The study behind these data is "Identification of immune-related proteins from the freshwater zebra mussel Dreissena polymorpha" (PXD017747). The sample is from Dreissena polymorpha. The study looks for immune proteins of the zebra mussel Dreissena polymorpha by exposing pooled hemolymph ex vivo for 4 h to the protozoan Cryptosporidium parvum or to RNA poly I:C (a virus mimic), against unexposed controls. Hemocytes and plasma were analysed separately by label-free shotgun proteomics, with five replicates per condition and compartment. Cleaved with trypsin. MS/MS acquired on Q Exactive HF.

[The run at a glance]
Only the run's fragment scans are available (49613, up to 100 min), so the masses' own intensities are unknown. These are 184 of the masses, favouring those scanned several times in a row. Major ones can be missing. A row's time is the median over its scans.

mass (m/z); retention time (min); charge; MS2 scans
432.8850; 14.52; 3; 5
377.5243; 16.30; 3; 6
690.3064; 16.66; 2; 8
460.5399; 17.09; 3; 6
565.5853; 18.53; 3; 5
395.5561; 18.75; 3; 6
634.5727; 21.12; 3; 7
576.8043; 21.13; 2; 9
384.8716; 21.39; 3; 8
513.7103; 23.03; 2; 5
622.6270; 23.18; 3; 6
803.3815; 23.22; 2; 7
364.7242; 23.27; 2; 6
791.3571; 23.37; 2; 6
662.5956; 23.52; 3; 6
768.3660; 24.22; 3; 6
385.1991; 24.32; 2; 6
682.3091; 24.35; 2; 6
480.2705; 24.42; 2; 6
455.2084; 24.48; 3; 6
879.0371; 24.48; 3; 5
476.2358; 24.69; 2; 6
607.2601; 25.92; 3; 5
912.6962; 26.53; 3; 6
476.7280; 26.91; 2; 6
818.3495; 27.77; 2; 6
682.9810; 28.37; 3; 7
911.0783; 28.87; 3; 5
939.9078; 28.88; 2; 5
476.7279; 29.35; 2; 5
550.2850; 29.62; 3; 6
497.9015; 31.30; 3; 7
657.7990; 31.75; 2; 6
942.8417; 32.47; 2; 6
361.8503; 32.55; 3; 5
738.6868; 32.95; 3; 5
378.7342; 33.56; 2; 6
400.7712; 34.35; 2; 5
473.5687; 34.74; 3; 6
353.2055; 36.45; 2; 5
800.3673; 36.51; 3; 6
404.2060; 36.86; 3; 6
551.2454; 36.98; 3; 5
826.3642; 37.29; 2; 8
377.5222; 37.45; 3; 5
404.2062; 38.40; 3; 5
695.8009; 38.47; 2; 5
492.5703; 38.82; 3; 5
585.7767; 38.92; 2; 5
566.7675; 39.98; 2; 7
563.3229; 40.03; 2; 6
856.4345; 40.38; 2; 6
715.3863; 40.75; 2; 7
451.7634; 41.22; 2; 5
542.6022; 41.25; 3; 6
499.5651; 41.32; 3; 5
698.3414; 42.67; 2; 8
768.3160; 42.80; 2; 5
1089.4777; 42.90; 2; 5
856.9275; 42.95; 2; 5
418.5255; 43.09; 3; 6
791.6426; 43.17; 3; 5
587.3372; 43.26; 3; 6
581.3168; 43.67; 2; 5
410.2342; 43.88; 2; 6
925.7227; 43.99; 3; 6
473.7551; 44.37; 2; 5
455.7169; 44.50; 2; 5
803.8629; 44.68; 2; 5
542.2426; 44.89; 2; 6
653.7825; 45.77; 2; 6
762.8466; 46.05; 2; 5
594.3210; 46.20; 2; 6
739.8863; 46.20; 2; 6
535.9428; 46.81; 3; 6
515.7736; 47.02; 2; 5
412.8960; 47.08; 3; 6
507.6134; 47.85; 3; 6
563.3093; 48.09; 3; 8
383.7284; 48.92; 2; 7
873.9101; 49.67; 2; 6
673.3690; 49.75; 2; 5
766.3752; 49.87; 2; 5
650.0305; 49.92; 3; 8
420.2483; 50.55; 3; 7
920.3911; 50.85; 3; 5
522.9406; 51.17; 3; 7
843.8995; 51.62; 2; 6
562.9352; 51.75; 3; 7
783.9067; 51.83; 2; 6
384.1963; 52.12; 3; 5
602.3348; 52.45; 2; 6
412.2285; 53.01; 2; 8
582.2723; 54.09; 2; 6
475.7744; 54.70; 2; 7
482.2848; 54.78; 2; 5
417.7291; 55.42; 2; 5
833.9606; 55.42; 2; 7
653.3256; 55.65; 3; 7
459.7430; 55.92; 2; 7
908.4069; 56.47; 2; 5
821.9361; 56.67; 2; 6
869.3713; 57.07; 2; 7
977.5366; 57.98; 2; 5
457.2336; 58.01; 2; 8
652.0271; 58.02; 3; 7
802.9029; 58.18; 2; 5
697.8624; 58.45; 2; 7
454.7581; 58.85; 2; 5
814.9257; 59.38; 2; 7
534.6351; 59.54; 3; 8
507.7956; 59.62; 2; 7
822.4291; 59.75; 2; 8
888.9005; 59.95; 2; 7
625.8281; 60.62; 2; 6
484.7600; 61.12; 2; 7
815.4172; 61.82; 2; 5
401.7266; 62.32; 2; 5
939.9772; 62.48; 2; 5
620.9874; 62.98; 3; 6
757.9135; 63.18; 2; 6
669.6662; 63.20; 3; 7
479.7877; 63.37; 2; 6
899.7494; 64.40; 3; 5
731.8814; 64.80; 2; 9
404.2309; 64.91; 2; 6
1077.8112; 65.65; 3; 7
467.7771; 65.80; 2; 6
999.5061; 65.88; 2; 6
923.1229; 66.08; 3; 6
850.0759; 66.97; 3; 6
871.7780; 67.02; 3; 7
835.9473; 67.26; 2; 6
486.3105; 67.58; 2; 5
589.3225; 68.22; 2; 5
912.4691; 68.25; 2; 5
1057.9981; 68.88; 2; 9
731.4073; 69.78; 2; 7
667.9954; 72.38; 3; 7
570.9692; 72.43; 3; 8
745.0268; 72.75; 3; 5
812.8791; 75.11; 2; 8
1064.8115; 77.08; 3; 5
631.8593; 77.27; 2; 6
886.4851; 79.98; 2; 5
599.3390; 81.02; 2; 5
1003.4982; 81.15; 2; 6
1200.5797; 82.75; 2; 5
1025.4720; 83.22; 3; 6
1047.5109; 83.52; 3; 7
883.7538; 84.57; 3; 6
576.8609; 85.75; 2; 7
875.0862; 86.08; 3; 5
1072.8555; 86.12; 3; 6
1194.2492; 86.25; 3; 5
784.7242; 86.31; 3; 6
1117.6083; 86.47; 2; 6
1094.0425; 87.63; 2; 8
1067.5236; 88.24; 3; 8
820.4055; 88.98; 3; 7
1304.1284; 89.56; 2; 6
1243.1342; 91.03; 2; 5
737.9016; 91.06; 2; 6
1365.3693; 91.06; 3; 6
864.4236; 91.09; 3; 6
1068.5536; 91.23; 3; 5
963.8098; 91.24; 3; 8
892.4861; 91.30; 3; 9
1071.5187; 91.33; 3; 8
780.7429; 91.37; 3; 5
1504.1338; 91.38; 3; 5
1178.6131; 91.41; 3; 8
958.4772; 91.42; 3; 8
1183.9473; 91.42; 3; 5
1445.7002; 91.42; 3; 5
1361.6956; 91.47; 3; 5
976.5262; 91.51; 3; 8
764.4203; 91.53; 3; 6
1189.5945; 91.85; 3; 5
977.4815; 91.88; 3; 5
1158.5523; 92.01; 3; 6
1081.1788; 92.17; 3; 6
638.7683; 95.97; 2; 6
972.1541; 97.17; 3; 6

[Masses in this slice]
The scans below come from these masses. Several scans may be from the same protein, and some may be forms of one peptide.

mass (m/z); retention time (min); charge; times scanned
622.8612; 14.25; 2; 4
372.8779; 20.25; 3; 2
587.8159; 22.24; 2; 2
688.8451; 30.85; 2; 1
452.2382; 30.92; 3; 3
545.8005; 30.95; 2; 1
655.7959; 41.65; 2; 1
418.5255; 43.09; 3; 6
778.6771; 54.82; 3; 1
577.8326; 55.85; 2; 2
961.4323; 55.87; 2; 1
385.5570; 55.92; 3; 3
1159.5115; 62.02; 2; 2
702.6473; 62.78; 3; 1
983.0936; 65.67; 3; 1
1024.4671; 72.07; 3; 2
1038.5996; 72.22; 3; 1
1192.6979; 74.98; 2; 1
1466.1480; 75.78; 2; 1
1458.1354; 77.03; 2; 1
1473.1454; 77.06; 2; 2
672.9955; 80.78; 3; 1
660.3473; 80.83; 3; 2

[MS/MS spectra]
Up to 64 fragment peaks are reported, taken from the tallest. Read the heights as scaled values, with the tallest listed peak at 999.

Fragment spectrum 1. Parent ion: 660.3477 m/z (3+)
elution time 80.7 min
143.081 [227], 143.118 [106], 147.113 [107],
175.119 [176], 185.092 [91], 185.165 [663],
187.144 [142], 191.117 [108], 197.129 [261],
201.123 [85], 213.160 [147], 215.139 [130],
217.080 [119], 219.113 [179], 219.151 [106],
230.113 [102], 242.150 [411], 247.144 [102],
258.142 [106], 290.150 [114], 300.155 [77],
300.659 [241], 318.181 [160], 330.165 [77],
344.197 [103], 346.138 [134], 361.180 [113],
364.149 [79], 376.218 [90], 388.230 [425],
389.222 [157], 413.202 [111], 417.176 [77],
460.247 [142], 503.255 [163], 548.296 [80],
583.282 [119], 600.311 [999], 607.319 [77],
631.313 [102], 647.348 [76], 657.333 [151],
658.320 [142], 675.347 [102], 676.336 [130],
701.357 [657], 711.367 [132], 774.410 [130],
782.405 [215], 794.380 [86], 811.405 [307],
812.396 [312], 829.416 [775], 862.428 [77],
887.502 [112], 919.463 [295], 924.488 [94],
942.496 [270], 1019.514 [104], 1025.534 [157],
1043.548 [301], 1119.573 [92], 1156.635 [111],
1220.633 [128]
Rank 1: AAVFAFSEITIQTPDNVR
Confidence: firm
Protein: Alpha-2-macroglobulin (DPMN_107739, A0A9D4K7I7)
Fragment matches: 175.119 = y1, 388.230 = y3, 503.255 = y4, 600.311 = y5, 300.659 = y5++, 701.357 = y6, 829.416 = y7, 942.496 = y8, 1043.548 = y9, 1156.635 = y10, 143.081 = b2, 242.150 = b3, 389.222 = b4, 607.319 = b6, 583.282 = y5-NH3, 811.405 = y7-H2O, 812.396 = y7-NH3, 924.488 = y8-H2O, 1025.534 = y9-H2O, 1019.514 = b10-H2O, 187.144 = internal IT-CO, 191.117 = internal FA-CO, 197.129 = internal IT-H2O, 215.139 = internal IT, 217.080 = internal SE, 219.113 = internal FA, 219.151 = internal VF-CO, 230.113 = internal QT, 247.144 = internal VF, 318.181 = internal AVF, 330.165 = internal SEI, 346.138 = internal FSE-H2O, 364.149 = internal FSE

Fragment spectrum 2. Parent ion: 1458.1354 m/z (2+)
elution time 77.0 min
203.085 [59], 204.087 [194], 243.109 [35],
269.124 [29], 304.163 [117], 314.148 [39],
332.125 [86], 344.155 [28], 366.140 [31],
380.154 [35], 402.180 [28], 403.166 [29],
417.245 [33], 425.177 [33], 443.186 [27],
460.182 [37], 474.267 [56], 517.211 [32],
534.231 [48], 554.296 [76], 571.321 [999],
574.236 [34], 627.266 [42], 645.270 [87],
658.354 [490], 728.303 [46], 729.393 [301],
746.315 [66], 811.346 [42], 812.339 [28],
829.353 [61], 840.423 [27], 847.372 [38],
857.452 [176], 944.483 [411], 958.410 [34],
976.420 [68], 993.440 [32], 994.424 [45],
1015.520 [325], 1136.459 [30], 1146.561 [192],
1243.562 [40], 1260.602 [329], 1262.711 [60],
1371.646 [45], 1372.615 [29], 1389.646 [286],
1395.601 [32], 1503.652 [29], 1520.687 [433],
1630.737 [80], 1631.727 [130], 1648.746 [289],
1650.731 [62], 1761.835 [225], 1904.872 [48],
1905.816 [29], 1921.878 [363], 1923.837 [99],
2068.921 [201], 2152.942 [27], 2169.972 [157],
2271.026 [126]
Rank 1: AMEAGGQTTFC[+57.0215]LQMENMASQASPGIER
Confidence: good
Protein: Alpha-2-macroglobulin (DPMN_107739, A0A9D4K7I7)
Fragment matches: 304.163 = y2, 417.245 = y3, 474.267 = y4, 571.321 = y5, 658.354 = y6, 729.393 = y7, 857.452 = y8, 944.483 = y9, 1015.520 = y10, 1146.561 = y11, 1260.602 = y12, 1389.646 = y13, 1520.687 = y14, 1648.746 = y15, 1761.835 = y16, 1921.878 = y17, 2068.921 = y18, 2169.972 = y19, 2271.026 = y20, 203.085 = b2, 332.125 = b3, 403.166 = b4, 460.182 = b5, 517.211 = b6, 645.270 = b7, 746.315 = b8, 847.372 = b9, 994.424 = b10, 1395.601 = b13, 554.296 = y5-NH3, 840.423 = y8-NH3, 1243.562 = y12-NH3, 1371.646 = y13-H2O, 1372.615 = y13-NH3, 1503.652 = y14-NH3, 1630.737 = y15-H2O, 1631.727 = y15-NH3, 2152.942 = y19-NH3, 627.266 = b7-H2O, 728.303 = b8-H2O, 829.353 = b9-H2O, 976.420 = b10-H2O, 1136.459 = b11-H2O, 243.109 = internal GGQ, 314.148 = internal AGGQ, 344.155 = internal GGQT, 402.180 = internal C[+57.0215]LQ

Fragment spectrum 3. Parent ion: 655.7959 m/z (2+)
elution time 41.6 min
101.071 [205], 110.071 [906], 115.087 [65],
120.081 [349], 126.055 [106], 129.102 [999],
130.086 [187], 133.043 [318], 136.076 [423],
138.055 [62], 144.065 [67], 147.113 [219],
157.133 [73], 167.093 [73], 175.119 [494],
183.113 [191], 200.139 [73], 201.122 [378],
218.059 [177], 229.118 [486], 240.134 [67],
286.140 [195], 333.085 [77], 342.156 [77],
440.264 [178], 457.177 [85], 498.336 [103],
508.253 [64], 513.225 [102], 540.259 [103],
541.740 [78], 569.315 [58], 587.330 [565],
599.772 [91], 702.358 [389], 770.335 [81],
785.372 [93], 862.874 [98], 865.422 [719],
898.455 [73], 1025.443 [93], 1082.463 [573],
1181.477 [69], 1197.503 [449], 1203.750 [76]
Rank 1: IDGC[+57.0215]YDFH[+57.0215]VK
Confidence: fair
Protein: Alpha-2-macroglobulin (DPMN_107739, A0A9D4K7I7), if the peptide is right
Fragment matches: 147.113 = y1, 440.264 = y3, 587.330 = y4, 702.358 = y5, 865.422 = y6, 1025.443 = y7, 513.225 = y7++, 1082.463 = y8, 541.740 = y8++, 1197.503 = y9, 229.118 = b2, 286.140 = b3, 129.102 = y1-H2O, 130.086 = y1-NH3, 201.122 = a2, 218.059 = internal GC[+57.0215], 333.085 = internal DGC[+57.0215], 342.156 = internal FH[+57.0215], 110.071 = imm H, 120.081 = imm F, 133.043 = imm C(cam), 136.076 = imm Y

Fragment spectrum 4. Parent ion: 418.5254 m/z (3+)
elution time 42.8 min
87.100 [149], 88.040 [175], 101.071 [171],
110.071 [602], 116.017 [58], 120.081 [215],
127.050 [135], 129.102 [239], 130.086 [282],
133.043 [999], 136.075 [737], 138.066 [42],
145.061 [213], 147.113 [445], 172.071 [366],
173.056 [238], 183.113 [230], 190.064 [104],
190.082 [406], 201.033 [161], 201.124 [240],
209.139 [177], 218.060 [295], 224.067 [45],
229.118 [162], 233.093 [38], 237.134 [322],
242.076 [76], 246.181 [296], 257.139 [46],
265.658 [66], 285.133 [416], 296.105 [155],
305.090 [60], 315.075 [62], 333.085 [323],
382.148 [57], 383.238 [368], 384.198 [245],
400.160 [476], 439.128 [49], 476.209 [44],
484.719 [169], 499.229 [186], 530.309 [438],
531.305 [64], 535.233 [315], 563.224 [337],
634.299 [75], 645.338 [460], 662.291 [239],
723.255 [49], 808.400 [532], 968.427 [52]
Rank 1: IDGC[+57.0215]YDFHVK
Confidence: firm
Protein: Alpha-2-macroglobulin (DPMN_107739, A0A9D4K7I7)
Fragment matches: 147.113 = y1, 246.181 = y2, 383.238 = y3, 530.309 = y4, 265.658 = y4++, 645.338 = y5, 808.400 = y6, 968.427 = y7, 484.719 = y7++, 229.118 = b2, 129.102 = y1-H2O, 130.086 = y1-NH3, 476.209 = y7-NH3++, 201.124 = a2, 333.085 = internal DGC[+57.0215], 400.160 = internal DFH, 439.128 = internal C[+57.0215]YD, 499.229 = internal DFHV, 563.224 = internal YDFH, 88.040 = imm D, 110.071 = imm H, 120.081 = imm F, 133.043 = imm C(cam), 136.075 = imm Y

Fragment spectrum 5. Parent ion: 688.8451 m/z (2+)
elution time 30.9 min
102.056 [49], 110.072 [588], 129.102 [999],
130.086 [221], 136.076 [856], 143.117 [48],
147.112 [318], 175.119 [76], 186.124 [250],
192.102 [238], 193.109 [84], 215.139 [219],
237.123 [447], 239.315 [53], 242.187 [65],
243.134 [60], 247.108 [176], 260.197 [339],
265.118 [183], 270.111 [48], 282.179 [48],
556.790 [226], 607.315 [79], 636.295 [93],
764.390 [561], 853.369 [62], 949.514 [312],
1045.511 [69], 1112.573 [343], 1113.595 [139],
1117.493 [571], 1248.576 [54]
Rank 1: YTYGKPVNGDLK with a sodium ion in place of a proton (+21.982 Da) (unlocalised)
Confidence: good
Protein: Alpha-2-macroglobulin (DPMN_107739, A0A9D4K7I7)
Fragment matches: 147.112 = y1, 260.197 = y2, 764.390 = y7, 949.514 = y9, 1112.573 = y10, 556.790 = y10++, 607.315 = y11++, 265.118 = b2, 1117.493 = b10, 129.102 = y1-H2O, 130.086 = y1-NH3, 242.187 = y2-H2O, 247.108 = b2-H2O, 237.123 = a2, 186.124 = internal GK, 136.076 = imm Y

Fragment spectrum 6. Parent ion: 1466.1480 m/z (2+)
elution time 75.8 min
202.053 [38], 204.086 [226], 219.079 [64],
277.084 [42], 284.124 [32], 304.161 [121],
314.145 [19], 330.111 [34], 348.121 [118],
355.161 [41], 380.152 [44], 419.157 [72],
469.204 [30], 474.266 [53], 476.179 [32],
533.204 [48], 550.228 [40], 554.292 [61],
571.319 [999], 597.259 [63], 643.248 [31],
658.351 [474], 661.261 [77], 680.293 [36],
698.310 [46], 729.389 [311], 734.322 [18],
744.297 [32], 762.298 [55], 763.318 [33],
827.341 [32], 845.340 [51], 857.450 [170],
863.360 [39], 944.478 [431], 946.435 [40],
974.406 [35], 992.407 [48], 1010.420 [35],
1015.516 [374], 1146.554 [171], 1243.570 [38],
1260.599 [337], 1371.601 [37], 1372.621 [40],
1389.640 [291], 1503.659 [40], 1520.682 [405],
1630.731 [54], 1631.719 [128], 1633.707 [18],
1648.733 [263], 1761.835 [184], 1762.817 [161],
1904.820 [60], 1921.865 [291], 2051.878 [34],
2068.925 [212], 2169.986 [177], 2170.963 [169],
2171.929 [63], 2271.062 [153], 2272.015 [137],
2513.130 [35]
Compared with scan 2, this peptide measures about 16.03 Da heavier. Shared peaks include that scan's y12, y13, y14, y15, y16, y17, y18 and y19.
Rank 1: AM[+15.9949]EAGGQTTFC[+57.0215]LQMENMASQASPGIER
Confidence: firm
Protein: Alpha-2-macroglobulin (DPMN_107739, A0A9D4K7I7)
Fragment matches: 304.161 = y2, 474.266 = y4, 571.319 = y5, 658.351 = y6, 729.389 = y7, 857.450 = y8, 944.478 = y9, 1015.516 = y10, 1146.554 = y11, 1260.599 = y12, 1389.640 = y13, 1520.682 = y14, 1648.733 = y15, 1761.835 = y16, 1921.865 = y17, 2068.925 = y18, 2169.986 = y19, 2513.130 = y23, 219.079 = b2, 348.121 = b3, 419.157 = b4, 476.179 = b5, 533.204 = b6, 661.261 = b7, 762.298 = b8, 863.360 = b9, 1010.420 = b10, 554.292 = y5-NH3, 1243.570 = y12-NH3, 1372.621 = y13-NH3, 1503.659 = y14-NH3, 1630.731 = y15-H2O, 1631.719 = y15-NH3, 1904.820 = y17-NH3, 2051.878 = y18-NH3, 284.124 = b3-CH4SO, 330.111 = b3-H2O, 355.161 = b4-CH4SO, 469.204 = b6-CH4SO, 597.259 = b7-CH4SO, 643.248 = b7-H2O, 698.310 = b8-CH4SO, 744.297 = b8-H2O, 845.340 = b9-H2O, 992.407 = b10-H2O, 277.084 = internal M[+15.9949]E, 314.145 = internal AGGQ

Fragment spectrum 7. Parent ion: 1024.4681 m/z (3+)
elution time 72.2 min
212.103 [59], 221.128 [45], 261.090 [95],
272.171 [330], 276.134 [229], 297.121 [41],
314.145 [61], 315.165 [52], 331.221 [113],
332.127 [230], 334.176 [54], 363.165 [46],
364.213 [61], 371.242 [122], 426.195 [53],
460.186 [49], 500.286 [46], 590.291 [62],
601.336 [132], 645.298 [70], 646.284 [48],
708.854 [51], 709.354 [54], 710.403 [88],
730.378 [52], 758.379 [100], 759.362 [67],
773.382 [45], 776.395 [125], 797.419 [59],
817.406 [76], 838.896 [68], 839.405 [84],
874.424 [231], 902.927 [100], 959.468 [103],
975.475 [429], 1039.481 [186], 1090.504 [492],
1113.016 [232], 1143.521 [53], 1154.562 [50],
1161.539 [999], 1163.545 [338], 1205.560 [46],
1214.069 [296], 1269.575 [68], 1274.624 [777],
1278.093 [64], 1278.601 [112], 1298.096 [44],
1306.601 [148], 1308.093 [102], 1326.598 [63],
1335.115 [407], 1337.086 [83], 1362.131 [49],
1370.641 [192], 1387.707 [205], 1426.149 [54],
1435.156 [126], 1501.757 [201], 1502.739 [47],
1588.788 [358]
Rank 1: AMEAGGQTTFC[+57.0215]LQMENMASQASPGIERR
Confidence: firm
Protein: Alpha-2-macroglobulin (DPMN_107739, A0A9D4K7I7)
Fragment matches: 331.221 = y2, 364.213 = y6++, 708.854 = y13++, 773.382 = y14++, 838.896 = y15++, 902.927 = y16++, 959.468 = y17++, 1039.481 = y18++, 1113.016 = y19++, 1163.545 = y20++, 1214.069 = y21++, 1278.093 = y22++, 1306.601 = y23++, 1335.115 = y24++, 1370.641 = y25++, 1435.156 = y26++, 332.127 = b3, 460.186 = b5, 797.419 = y7-NH3, 1205.560 = y21-NH3++, 1269.575 = y22-NH3++, 1298.096 = y23-NH3++, 1326.598 = y24-NH3++, 1362.131 = y25-NH3++, 1426.149 = y26-H2O++, 314.145 = internal AGGQ, 709.354 = y13++ 13C, 839.405 = y15++ 13C, 1278.601 = y22++ 13C

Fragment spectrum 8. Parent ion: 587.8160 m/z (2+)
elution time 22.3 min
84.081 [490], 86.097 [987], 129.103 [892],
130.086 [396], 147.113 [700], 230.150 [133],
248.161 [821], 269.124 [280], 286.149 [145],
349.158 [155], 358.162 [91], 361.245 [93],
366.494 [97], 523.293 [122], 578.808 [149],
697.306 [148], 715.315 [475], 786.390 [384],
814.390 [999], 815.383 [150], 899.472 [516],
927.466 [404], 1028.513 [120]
Rank 1: ERPC[+57.0215]ATVITK
Confidence: firm
Protein: a variant or close relative of Alpha-2-macroglobulin (DPMN_107739, A0A9D4K7I7)
Fragment matches: 147.113 = y1, 248.161 = y2, 361.245 = y3, 523.293 = y9++, 286.149 = b2, 715.315 = b6, 358.162 = b6++, 814.390 = b7, 927.466 = b8, 1028.513 = b9, 129.103 = y1-H2O, 130.086 = y1-NH3, 230.150 = y2-H2O, 269.124 = b2-NH3, 697.306 = b6-H2O, 349.158 = b6-H2O++, 786.390 = a7, 899.472 = a8, 578.808 = p-H2O++, 84.081 = imm K-NH3, 86.097 = imm L/I

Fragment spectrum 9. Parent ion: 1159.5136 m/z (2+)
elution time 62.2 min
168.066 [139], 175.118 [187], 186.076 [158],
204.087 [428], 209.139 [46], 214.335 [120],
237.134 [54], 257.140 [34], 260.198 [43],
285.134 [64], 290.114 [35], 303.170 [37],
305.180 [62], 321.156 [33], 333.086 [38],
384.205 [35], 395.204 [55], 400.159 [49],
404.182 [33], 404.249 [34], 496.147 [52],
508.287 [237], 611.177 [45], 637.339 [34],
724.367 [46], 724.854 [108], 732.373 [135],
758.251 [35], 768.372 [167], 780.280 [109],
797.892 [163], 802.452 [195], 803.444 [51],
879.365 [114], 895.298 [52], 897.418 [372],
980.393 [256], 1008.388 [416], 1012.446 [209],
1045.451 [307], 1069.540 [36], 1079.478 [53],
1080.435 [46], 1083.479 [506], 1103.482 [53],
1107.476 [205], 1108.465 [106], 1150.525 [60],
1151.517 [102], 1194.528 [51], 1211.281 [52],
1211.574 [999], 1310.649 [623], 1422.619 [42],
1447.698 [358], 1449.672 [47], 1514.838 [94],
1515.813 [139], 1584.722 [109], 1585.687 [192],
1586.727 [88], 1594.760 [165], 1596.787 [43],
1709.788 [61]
Compared with scan 4, the neutral mass is about 1064.46 Da heavier. Moved by the same mass, divided by the ion's charge: that scan's y1 to 1211.574 (y10 here), y2 to 1310.649 (y11 here), y3 to 1447.698 (y12 here), y4 to 1594.760 (y13 here), y4++ to 797.892 (y13++ here).
Rank 1: IDGC[+57.0215]YDFHVKADEM[+15.9949]ELGFR
Confidence: firm
Protein: Alpha-2-macroglobulin (DPMN_107739, A0A9D4K7I7)
Fragment matches: 175.118 = y1, 768.372 = y6, 897.418 = y7, 1012.446 = y8, 1083.479 = y9, 1211.574 = y10, 1310.649 = y11, 1447.698 = y12, 724.367 = y12++, 1594.760 = y13, 797.892 = y13++, 1709.788 = y14, 1045.451 = y17++, 1008.388 = b8, 1107.476 = b9, 1194.528 = y10-NH3, 980.393 = a8, 1150.525 = p-H2O++, 209.139 = internal HV-CO, 237.134 = internal HV, 257.140 = internal FH-CO, 285.134 = internal FH, 333.086 = internal DGC[+57.0215], 384.205 = internal FHV, 400.159 = internal DFH, 496.147 = internal DGC[+57.0215]Y

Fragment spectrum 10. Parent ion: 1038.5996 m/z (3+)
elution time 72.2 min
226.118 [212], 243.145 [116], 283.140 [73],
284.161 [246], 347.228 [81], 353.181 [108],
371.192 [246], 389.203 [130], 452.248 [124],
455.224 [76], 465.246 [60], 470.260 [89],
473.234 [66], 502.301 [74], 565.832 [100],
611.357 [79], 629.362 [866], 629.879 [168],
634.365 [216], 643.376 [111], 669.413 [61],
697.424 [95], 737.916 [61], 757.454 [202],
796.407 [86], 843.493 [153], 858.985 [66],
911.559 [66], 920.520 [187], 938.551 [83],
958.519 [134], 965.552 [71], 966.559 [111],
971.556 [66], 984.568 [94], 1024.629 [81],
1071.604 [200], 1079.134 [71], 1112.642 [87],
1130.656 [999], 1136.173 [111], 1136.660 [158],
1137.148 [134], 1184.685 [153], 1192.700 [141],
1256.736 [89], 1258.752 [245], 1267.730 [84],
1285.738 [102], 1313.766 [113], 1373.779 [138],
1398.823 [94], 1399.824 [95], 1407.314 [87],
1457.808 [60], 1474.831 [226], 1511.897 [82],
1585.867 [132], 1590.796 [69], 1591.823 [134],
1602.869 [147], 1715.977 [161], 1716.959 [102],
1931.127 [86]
Rank 1: TTVSVNKIDLITLIQTDKPIYKPGQTVK
Confidence: firm
Protein: Alpha-2-macroglobulin (DPMN_107739, A0A9D4K7I7)
Fragment matches: 347.228 = y3, 629.362 = y6, 757.454 = y7, 920.520 = y8, 1130.656 = y10, 565.832 = y10++, 1258.752 = y11, 629.879 = y11++, 1373.779 = y12, 1474.831 = y13, 737.916 = y13++, 1602.869 = y14, 1715.977 = y15, 965.552 = y17++, 1192.700 = y21++, 1256.736 = y22++, 1313.766 = y23++, 389.203 = b4, 843.493 = b8, 958.519 = b9, 1071.604 = b10, 1184.685 = b11, 1285.738 = b12, 643.376 = b12++, 1398.823 = b13, 1511.897 = b14, 611.357 = y6-H2O, 452.248 = y8-NH3++, 1112.642 = y10-H2O, 1457.808 = y13-NH3, 1585.867 = y14-NH3, 284.161 = b3-H2O, 371.192 = b4-H2O, 470.260 = b5-H2O, 1267.730 = b12-H2O, 634.365 = b12-H2O++, 243.145 = internal NK, 283.140 = internal PGQ, 473.234 = internal QTDK, 502.301 = internal KPIY, 1399.824 = b13 13C

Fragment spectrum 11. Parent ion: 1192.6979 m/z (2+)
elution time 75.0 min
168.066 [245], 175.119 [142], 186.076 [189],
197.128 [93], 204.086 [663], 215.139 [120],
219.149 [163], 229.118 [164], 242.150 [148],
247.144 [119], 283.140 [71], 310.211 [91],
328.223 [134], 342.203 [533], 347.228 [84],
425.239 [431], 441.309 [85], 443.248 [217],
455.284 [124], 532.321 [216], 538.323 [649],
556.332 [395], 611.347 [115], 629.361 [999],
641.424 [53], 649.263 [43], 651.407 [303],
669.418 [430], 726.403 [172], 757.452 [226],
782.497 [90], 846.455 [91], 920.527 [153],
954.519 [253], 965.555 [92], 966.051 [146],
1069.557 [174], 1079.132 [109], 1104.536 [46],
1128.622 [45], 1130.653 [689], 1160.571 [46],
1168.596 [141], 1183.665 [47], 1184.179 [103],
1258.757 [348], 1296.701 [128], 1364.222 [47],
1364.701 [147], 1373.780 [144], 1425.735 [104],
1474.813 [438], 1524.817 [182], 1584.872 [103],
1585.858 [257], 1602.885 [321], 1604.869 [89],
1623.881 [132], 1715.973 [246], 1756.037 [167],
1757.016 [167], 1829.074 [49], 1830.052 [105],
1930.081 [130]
Compared with scan 10, the neutral mass is about 729.40 Da lighter. Shared peaks include scan 10's y8, y10, y11, y12, y13, y14, y15 and y17++. Shifted by that mass: that scan's b9 to 229.118 (b2 here), b10 to 342.203 (b3 here), b11 to 455.284 (b4 here), b12 to 556.332 (b5 here), b13 to 669.418 (b6 here).
Rank 1: IDLITLIQTDKPIYKPGQTVK
Confidence: firm
Protein: Alpha-2-macroglobulin (DPMN_107739, A0A9D4K7I7)
Fragment matches: 347.228 = y3, 629.361 = y6, 757.452 = y7, 920.527 = y8, 1130.653 = y10, 1258.757 = y11, 1373.780 = y12, 1474.813 = y13, 1602.885 = y14, 1715.973 = y15, 1829.074 = y16, 1930.081 = y17, 965.555 = y17++, 229.118 = b2, 342.203 = b3, 455.284 = b4, 556.332 = b5, 669.418 = b6, 782.497 = b7, 1756.037 = b15, 611.347 = y6-H2O, 1584.872 = y14-H2O, 1585.858 = y14-NH3, 538.323 = b5-H2O, 651.407 = b6-H2O, 641.424 = a6, 1184.179 = p-NH3++, 197.128 = internal IT-H2O, 215.139 = internal IT, 242.150 = internal IQ, 283.140 = internal PGQ, 310.211 = internal LIT-H2O, 328.223 = internal LIT, 441.309 = internal LITL, 443.248 = internal DLIT, 966.051 = y17++ 13C

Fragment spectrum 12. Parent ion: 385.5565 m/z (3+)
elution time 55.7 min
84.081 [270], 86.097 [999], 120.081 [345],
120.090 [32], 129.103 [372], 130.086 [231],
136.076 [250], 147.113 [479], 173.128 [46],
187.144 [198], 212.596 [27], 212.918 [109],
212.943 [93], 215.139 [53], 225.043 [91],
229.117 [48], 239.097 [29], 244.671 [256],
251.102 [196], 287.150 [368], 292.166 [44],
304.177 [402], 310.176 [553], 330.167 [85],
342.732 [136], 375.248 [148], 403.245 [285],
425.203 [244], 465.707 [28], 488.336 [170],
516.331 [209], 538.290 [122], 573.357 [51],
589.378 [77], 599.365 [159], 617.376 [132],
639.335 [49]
Rank 1: FRVLTIDYK
Confidence: firm
Protein: Alpha-2-macroglobulin (DPMN_107739, A0A9D4K7I7)
Fragment matches: 147.113 = y1, 310.176 = y2, 425.203 = y3, 538.290 = y4, 639.335 = y5, 304.177 = b2, 403.245 = b3, 516.331 = b4, 617.376 = b5, 129.103 = y1-H2O, 130.086 = y1-NH3, 292.166 = y2-H2O, 287.150 = b2-NH3, 599.365 = b5-H2O, 375.248 = a3, 488.336 = a4, 589.378 = a5, 187.144 = internal LT-CO, 215.139 = internal LT, 229.117 = internal ID, 330.167 = internal TID, 84.081 = imm K-NH3, 86.097 = imm L/I, 120.081 = imm F, 136.076 = imm Y

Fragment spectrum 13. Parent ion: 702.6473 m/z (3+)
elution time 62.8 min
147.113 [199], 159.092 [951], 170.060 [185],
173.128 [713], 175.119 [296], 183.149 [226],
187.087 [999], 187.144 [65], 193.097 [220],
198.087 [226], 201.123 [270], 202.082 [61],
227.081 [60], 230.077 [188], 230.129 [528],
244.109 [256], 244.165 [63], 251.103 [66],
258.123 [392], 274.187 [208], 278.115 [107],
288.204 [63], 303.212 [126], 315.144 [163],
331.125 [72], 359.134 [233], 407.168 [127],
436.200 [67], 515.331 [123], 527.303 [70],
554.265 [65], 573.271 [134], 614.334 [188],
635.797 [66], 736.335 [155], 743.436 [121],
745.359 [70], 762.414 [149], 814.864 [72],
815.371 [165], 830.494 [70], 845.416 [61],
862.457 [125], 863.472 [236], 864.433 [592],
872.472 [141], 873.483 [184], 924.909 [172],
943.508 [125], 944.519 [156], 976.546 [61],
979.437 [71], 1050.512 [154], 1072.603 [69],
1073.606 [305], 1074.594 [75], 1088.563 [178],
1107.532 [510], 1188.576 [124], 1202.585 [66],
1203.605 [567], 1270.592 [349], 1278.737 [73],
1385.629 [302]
Rank 1: AWGYGWDYGWYSSSHRK
Confidence: firm
Protein: Alpha-2-macroglobulin (DPMN_107739, A0A9D4K7I7)
Fragment matches: 147.113 = y1, 303.212 = y2, 527.303 = y4, 614.334 = y5, 864.433 = y7, 1050.512 = y8, 1107.532 = y9, 554.265 = y9++, 1270.592 = y10, 635.797 = y10++, 1385.629 = y11, 814.864 = y13++, 924.909 = y15++, 258.123 = b2, 315.144 = b3, 230.129 = a2, 278.115 = internal GYG, 359.134 = internal GWD, 407.168 = internal WGY, 159.092 = imm W

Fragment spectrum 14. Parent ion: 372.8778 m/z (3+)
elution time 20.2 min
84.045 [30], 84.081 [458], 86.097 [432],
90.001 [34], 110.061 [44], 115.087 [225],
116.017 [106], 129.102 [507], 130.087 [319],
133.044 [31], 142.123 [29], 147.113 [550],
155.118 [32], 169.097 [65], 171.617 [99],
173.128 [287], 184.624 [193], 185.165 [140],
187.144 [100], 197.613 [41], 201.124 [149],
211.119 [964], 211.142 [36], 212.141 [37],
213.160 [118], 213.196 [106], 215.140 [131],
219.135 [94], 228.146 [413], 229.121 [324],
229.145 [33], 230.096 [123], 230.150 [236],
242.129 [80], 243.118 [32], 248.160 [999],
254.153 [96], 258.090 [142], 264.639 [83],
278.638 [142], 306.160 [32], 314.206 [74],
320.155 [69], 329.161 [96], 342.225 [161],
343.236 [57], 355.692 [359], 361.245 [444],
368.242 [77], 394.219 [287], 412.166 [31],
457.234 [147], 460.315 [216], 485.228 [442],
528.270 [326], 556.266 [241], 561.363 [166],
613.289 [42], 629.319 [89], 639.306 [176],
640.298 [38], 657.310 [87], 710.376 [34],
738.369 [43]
Rank 1: ARPC[+57.0215]ATVITK
Confidence: firm
Protein: Alpha-2-macroglobulin (DPMN_107739, A0A9D4K7I7)
Fragment matches: 147.113 = y1, 248.160 = y2, 361.245 = y3, 460.315 = y4, 561.363 = y5, 228.146 = b2, 485.228 = b4, 243.118 = b4++, 556.266 = b5, 278.638 = b5++, 657.310 = b6, 329.161 = b6++, 129.102 = y1-H2O, 130.087 = y1-NH3, 230.150 = y2-H2O, 343.236 = y3-H2O, 211.119 = b2-NH3, 639.306 = b6-H2O, 320.155 = b6-H2O++, 738.369 = b7-H2O, 457.234 = a4, 528.270 = a5, 629.319 = a6, 173.128 = internal TV-CO, 185.165 = internal VI-CO, 187.144 = internal IT-CO, 201.124 = internal TV, 213.160 = internal VI, 215.140 = internal IT, 230.096 = internal PC[+57.0215]-CO, 258.090 = internal PC[+57.0215], 314.206 = internal TVI, 84.081 = imm K-NH3, 86.097 = imm L/I, 133.044 = imm C(cam)

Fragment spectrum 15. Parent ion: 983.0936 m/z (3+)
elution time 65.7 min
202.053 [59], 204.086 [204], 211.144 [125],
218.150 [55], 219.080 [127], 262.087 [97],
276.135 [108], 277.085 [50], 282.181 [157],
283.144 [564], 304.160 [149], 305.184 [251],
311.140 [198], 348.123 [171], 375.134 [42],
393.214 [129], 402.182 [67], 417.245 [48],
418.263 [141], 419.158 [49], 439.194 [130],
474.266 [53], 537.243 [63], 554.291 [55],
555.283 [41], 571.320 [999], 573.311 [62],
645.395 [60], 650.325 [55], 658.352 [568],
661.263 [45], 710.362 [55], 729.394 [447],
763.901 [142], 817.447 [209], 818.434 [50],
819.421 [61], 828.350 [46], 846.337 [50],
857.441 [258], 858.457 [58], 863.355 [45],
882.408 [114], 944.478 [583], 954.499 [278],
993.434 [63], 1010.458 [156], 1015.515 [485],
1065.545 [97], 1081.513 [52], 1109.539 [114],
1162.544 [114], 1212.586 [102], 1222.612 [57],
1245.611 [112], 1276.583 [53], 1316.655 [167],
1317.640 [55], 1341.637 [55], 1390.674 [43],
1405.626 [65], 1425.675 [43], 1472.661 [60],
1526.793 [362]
Against scan 6, the neutral mass is about 15.98 Da heavier. Shared peaks include that scan's y2, y4, y5, y6, y7, y8, y9 and y10. Shifted by that mass: that scan's y11 to 1162.544, y12 to 1276.583, y13 to 1405.626.
Rank 1: AM[+15.9949]EAGGQTTFC[+57.0215]LQMENM[+15.9949]ASQASPGIER
Confidence: firm
Protein: Alpha-2-macroglobulin (DPMN_107739, A0A9D4K7I7)
Fragment matches: 304.160 = y2, 417.245 = y3, 474.266 = y4, 571.320 = y5, 658.352 = y6, 729.394 = y7, 857.441 = y8, 944.478 = y9, 1015.515 = y10, 1162.544 = y11, 1276.583 = y12, 1405.626 = y13, 219.080 = b2, 348.123 = b3, 419.158 = b4, 661.263 = b7, 863.355 = b9, 554.291 = y5-NH3, 1341.637 = y13-CH4SO, 846.337 = b9-NH3, 262.087 = internal NM[+15.9949], 277.085 = internal M[+15.9949]E, 375.134 = internal MEN, 402.182 = internal C[+57.0215]LQ

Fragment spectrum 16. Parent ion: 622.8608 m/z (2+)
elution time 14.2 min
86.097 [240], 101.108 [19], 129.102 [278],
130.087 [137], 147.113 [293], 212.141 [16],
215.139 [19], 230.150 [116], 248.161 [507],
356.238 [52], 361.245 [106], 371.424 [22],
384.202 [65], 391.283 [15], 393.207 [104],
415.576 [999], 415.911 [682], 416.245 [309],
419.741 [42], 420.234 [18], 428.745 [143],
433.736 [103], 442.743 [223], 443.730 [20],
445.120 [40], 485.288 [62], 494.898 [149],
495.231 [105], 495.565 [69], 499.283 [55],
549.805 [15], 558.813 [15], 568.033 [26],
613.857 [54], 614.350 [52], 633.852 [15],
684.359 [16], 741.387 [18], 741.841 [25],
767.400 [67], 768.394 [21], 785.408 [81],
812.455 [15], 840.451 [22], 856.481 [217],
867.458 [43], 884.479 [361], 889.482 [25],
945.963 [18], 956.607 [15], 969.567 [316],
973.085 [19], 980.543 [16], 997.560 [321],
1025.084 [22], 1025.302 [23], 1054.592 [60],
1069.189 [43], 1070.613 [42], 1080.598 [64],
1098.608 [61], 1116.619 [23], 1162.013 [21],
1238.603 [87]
Relative to scan 14, the neutral mass is about 128.10 Da heavier. Recurring here: scan 14's y1, y2 and y3. Moved by the same mass, divided by the ion's charge: scan 14's b2 to 356.238 (b3 here), b5 to 684.359 (b6 here), b6 to 785.408 (b7 here), b6++ to 393.207 (b7++ here).
Rank 1: KARPC[+57.0215]ATVITK
Confidence: firm
Protein: Alpha-2-macroglobulin (DPMN_107739, A0A9D4K7I7)
Fragment matches: 147.113 = y1, 248.161 = y2, 361.245 = y3, 889.482 = y8, 1116.619 = y10, 558.813 = y10++, 356.238 = b3, 684.359 = b6, 785.408 = b7, 393.207 = b7++, 884.479 = b8, 442.743 = b8++, 997.560 = b9, 499.283 = b9++, 1098.608 = b10, 549.805 = b10++, 129.102 = y1-H2O, 130.087 = y1-NH3, 230.150 = y2-H2O, 767.400 = b7-H2O, 384.202 = b7-H2O++, 867.458 = b8-NH3, 433.736 = b8-H2O++, 980.543 = b9-NH3, 1080.598 = b10-H2O, 101.108 = a1, 856.481 = a8, 969.567 = a9, 1070.613 = a10, 613.857 = p-H2O++, 614.350 = p-NH3++, 215.139 = internal IT, 86.097 = imm L/I

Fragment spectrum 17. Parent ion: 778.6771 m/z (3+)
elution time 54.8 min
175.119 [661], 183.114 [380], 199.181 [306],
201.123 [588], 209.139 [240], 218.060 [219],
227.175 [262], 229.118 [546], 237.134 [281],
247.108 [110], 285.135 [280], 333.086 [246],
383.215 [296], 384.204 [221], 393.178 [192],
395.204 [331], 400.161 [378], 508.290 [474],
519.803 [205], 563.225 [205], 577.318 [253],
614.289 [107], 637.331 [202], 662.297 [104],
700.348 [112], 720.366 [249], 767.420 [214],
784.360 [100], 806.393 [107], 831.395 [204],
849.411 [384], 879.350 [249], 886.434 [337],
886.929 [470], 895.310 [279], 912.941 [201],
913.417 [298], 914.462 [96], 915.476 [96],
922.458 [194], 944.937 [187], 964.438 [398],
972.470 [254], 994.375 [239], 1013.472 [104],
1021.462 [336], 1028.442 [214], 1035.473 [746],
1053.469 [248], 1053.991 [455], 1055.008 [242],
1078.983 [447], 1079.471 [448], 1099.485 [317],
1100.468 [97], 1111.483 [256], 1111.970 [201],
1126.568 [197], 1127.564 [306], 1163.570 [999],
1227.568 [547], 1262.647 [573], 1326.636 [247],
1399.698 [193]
Against scan 9, the neutral mass is about 16.00 Da heavier. Shared peaks include scan 9's y1. Moved by the same mass: that scan's y6 to 784.360, y7 to 913.417, y8 to 1028.442, y9 to 1099.485, y10 to 1227.568.
Rank 1: IDGC[+57.0215]YDFHVKADEM[+31.9898]ELGFR
Confidence: good
Protein: Alpha-2-macroglobulin (DPMN_107739, A0A9D4K7I7)
Fragment matches: 175.119 = y1, 784.360 = y6, 913.417 = y7, 1028.442 = y8, 1099.485 = y9, 1227.568 = y10, 614.289 = y10++, 1326.636 = y11, 944.937 = y15++, 1053.469 = y17++, 229.118 = b2, 201.123 = a2, 333.086 = internal DGC[+57.0215], 384.204 = internal FHV, 400.161 = internal DFH, 563.225 = internal YDFH

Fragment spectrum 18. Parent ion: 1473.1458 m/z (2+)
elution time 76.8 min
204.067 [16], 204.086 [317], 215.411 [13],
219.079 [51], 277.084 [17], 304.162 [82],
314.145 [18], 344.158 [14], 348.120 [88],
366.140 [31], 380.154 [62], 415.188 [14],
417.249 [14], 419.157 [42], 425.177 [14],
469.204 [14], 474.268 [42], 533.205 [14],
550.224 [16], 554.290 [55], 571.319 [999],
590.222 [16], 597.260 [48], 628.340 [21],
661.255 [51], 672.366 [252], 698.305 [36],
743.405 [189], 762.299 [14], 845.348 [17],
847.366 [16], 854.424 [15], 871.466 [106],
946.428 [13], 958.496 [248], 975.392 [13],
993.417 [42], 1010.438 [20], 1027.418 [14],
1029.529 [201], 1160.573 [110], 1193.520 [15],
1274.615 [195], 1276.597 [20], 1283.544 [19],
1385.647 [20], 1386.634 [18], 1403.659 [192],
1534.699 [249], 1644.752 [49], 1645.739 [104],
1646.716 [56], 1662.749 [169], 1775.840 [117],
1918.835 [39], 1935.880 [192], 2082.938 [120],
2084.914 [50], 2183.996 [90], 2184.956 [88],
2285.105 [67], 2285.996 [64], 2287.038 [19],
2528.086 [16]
Rank 1: not identified

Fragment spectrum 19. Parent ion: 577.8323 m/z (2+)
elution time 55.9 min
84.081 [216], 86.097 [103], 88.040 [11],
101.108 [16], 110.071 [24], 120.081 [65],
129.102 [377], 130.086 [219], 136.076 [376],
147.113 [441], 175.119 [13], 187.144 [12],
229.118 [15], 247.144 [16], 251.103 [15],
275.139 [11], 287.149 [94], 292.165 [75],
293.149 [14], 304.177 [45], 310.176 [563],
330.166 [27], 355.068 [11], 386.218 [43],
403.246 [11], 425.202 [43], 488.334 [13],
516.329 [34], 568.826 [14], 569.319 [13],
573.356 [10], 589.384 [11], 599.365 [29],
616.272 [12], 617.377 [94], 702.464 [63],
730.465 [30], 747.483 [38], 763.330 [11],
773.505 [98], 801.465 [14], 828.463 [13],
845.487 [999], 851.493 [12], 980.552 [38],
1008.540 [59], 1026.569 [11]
The same neutral mass as scan 12, at another charge and at about the same time. Recurring here: that scan's b2, b3, b4, b5, y1, y2 and y3.
Rank 1: FRVLTIDYK
Confidence: firm
Protein: Alpha-2-macroglobulin (DPMN_107739, A0A9D4K7I7)
Fragment matches: 147.113 = y1, 310.176 = y2, 425.202 = y3, 851.493 = y7, 304.177 = b2, 403.246 = b3, 516.329 = b4, 617.377 = b5, 730.465 = b6, 845.487 = b7, 129.102 = y1-H2O, 130.086 = y1-NH3, 292.165 = y2-H2O, 293.149 = y2-NH3, 287.149 = b2-NH3, 386.218 = b3-NH3, 599.365 = b5-H2O, 828.463 = b7-NH3, 488.334 = a4, 589.384 = a5, 702.464 = a6, 568.826 = p-H2O++, 569.319 = p-NH3++, 229.118 = internal ID, 330.166 = internal TID, 84.081 = imm K-NH3, 86.097 = imm L/I, 88.040 = imm D, 101.108 = imm K, 120.081 = imm F, 136.076 = imm Y

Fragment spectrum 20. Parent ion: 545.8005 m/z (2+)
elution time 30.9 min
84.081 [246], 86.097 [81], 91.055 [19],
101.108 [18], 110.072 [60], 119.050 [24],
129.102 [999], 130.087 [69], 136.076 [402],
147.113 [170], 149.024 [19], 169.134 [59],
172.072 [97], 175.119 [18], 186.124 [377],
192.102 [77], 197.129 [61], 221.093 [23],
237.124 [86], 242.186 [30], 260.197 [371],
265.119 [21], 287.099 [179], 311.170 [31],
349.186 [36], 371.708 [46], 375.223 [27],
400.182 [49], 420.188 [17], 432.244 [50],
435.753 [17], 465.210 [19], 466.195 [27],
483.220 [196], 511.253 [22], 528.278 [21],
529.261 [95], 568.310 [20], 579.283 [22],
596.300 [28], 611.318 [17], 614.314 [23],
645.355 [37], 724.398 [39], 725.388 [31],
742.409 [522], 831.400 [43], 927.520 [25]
Relative to scan 5, the neutral mass is about 286.09 Da lighter. Shared peaks include that scan's y1 and y2. Moved by the same mass: that scan's b10 to 831.400 (b8 here).
Rank 1: YGKPVNGDLK
Confidence: firm
Protein: Alpha-2-macroglobulin (DPMN_107739, A0A9D4K7I7)
Fragment matches: 147.113 = y1, 260.197 = y2, 375.223 = y3, 432.244 = y4, 645.355 = y6, 742.409 = y7, 371.708 = y7++, 435.753 = y8++, 927.520 = y9, 221.093 = b2, 349.186 = b3, 831.400 = b8, 129.102 = y1-H2O, 130.087 = y1-NH3, 242.186 = y2-H2O, 529.261 = y5-NH3, 724.398 = y7-H2O, 725.388 = y7-NH3, 528.278 = b5-NH3, 169.134 = internal PV-CO, 172.072 = internal NG, 186.124 = internal GK, 197.129 = internal PV, 287.099 = internal NGD, 311.170 = internal PVN, 400.182 = internal NGDL, 483.220 = internal PVNGD, 596.300 = internal PVNGDL, 84.081 = imm K-NH3, 86.097 = imm L/I, 101.108 = imm K, 136.076 = imm Y

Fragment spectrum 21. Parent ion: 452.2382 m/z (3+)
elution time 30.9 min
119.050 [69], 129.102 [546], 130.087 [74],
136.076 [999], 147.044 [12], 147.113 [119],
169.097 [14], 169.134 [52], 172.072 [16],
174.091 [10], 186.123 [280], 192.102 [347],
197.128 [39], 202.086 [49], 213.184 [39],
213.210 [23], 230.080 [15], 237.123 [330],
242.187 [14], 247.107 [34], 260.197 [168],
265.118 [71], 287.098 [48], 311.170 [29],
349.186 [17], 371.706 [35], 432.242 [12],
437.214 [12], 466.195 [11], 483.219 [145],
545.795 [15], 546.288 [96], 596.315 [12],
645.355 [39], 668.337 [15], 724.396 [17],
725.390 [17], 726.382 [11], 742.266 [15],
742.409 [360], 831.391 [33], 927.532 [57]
Relative to scan 5, the neutral mass is about 21.98 Da lighter. The peaks in common include scan 5's b2, y1 and y2. Shifted by that mass, divided by the ion's charge: scan 5's y7 to 742.409, y9 to 927.532, y10++ to 545.795, y11++ to 596.315.
Rank 1: YTYGKPVNGDLK
Confidence: firm
Protein: Alpha-2-macroglobulin (DPMN_107739, A0A9D4K7I7)
Fragment matches: 147.113 = y1, 260.197 = y2, 432.242 = y4, 546.288 = y5, 645.355 = y6, 742.409 = y7, 371.706 = y7++, 927.532 = y9, 545.795 = y10++, 596.315 = y11++, 265.118 = b2, 129.102 = y1-H2O, 130.087 = y1-NH3, 242.187 = y2-H2O, 724.396 = y7-H2O, 725.390 = y7-NH3, 247.107 = b2-H2O, 237.123 = a2, 169.134 = internal PV-CO, 172.072 = internal NG, 186.123 = internal GK, 197.128 = internal PV, 287.098 = internal NGD, 311.170 = internal PVN, 349.186 = internal YGK, 483.219 = internal PVNGD, 136.076 = imm Y

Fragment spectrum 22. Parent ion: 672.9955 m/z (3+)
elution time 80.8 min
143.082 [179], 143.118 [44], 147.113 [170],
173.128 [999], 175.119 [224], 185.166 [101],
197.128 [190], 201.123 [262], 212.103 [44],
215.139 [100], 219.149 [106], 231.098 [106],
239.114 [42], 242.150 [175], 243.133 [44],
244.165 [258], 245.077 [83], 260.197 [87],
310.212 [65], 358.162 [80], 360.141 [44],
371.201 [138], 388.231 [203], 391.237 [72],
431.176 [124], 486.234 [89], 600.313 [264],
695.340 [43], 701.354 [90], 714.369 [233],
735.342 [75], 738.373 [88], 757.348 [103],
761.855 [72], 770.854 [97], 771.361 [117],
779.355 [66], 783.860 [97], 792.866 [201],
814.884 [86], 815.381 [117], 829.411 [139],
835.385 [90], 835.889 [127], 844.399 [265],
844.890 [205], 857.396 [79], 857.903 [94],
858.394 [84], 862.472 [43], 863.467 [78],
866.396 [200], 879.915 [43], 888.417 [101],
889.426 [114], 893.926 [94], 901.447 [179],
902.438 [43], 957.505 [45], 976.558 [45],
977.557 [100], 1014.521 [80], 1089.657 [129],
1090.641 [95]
Against scan 1, the neutral mass is about 37.94 Da heavier. The peaks in common include scan 1's b2, b3, y1, y3, y5, y6 and y7.
Rank 1: AAVFAFSEITIQTPDNVR with a calcium ion in place of two protons (+37.947 Da); the site is not settled
Confidence: good
Protein: Alpha-2-macroglobulin (DPMN_107739, A0A9D4K7I7)
Fragment matches: 175.119 = y1, 388.231 = y3, 600.313 = y5, 701.354 = y6, 829.411 = y7, 779.355 = y13++, 814.884 = y14++, 888.417 = y15++, 143.082 = b2, 242.150 = b3, 486.234 = y4-NH3, 770.854 = y13-NH3++, 879.915 = y15-NH3++, 371.201 = b4-H2O, 771.361 = y13-NH3++ 13C, 815.381 = y14++ 13C

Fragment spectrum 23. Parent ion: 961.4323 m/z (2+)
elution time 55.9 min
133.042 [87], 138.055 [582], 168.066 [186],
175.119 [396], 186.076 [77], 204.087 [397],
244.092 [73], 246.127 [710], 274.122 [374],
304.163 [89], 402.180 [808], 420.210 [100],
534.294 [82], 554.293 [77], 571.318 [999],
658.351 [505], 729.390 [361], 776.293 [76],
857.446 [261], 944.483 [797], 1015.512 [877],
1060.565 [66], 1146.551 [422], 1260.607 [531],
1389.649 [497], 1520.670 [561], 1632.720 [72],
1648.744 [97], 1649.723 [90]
Compared with scan 2, this peptide measures about 993.41 Da lighter. Recurring here: scan 2's y8, y9, y10, y11, y12, y13, y14 and y15.
Rank 1: C[+57.0215]LQMENMASQASPGIER
Confidence: firm
Protein: Alpha-2-macroglobulin (DPMN_107739, A0A9D4K7I7)
Fragment matches: 175.119 = y1, 304.163 = y2, 571.318 = y5, 658.351 = y6, 729.390 = y7, 857.446 = y8, 944.483 = y9, 1015.512 = y10, 1146.551 = y11, 1260.607 = y12, 1389.649 = y13, 1520.670 = y14, 1648.744 = y15, 274.122 = b2, 402.180 = b3, 776.293 = b6, 554.293 = y5-NH3, 133.042 = a1, 246.127 = a2, 244.092 = internal EN

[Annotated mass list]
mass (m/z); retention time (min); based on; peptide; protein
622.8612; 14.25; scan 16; KARPC[+57.0215]ATVITK; Alpha-2-macroglobulin (A0A9D4K7I7)
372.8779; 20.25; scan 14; ARPC[+57.0215]ATVITK; Alpha-2-macroglobulin (A0A9D4K7I7)
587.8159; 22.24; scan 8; ERPC[+57.0215]ATVITK; a variant or close relative of Alpha-2-macroglobulin (A0A9D4K7I7)
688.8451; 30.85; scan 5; YTYGKPVNGDLK and a sodium ion in place of a proton (+21.982 Da), position not fixed by the fragments; Alpha-2-macroglobulin (A0A9D4K7I7)
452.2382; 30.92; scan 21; YTYGKPVNGDLK; Alpha-2-macroglobulin (A0A9D4K7I7)
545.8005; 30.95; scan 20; YGKPVNGDLK; Alpha-2-macroglobulin (A0A9D4K7I7)
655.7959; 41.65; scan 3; IDGC[+57.0215]YDFH[+57.0215]VK (uncertain); Alpha-2-macroglobulin (A0A9D4K7I7), if the peptide is right
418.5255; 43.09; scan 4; IDGC[+57.0215]YDFHVK; Alpha-2-macroglobulin (A0A9D4K7I7)
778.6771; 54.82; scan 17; IDGC[+57.0215]YDFHVKADEM[+31.9898]ELGFR; Alpha-2-macroglobulin (A0A9D4K7I7)
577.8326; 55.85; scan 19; FRVLTIDYK; Alpha-2-macroglobulin (A0A9D4K7I7)
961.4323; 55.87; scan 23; C[+57.0215]LQMENMASQASPGIER; Alpha-2-macroglobulin (A0A9D4K7I7)
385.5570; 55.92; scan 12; FRVLTIDYK; Alpha-2-macroglobulin (A0A9D4K7I7)
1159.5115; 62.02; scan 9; IDGC[+57.0215]YDFHVKADEM[+15.9949]ELGFR; Alpha-2-macroglobulin (A0A9D4K7I7)
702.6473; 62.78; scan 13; AWGYGWDYGWYSSSHRK; Alpha-2-macroglobulin (A0A9D4K7I7)
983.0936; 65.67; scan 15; AM[+15.9949]EAGGQTTFC[+57.0215]LQMENM[+15.9949]ASQASPGIER; Alpha-2-macroglobulin (A0A9D4K7I7)
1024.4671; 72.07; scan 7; AMEAGGQTTFC[+57.0215]LQMENMASQASPGIERR; Alpha-2-macroglobulin (A0A9D4K7I7)
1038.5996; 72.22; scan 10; TTVSVNKIDLITLIQTDKPIYKPGQTVK; Alpha-2-macroglobulin (A0A9D4K7I7)
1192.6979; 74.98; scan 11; IDLITLIQTDKPIYKPGQTVK; Alpha-2-macroglobulin (A0A9D4K7I7)
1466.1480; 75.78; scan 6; AM[+15.9949]EAGGQTTFC[+57.0215]LQMENMASQASPGIER; Alpha-2-macroglobulin (A0A9D4K7I7)
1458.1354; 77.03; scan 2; AMEAGGQTTFC[+57.0215]LQMENMASQASPGIER; Alpha-2-macroglobulin (A0A9D4K7I7)
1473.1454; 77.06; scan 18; unknown; -
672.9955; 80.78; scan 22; AAVFAFSEITIQTPDNVR plus a calcium ion in place of two protons (+37.947 Da), site not determined; Alpha-2-macroglobulin (A0A9D4K7I7)
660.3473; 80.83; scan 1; AAVFAFSEITIQTPDNVR; Alpha-2-macroglobulin (A0A9D4K7I7)

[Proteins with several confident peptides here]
- Scans 1, 2, 4, 5, 6, 7, 8, 9, 10, 11, 12, 13, 14, 15, 16, 17, 19, 20, 21, 22 and 23: 15 peptides of Alpha-2-macroglobulin (DPMN_107739, A0A9D4K7I7) or of its close relatives. Scan 3 may belong here too.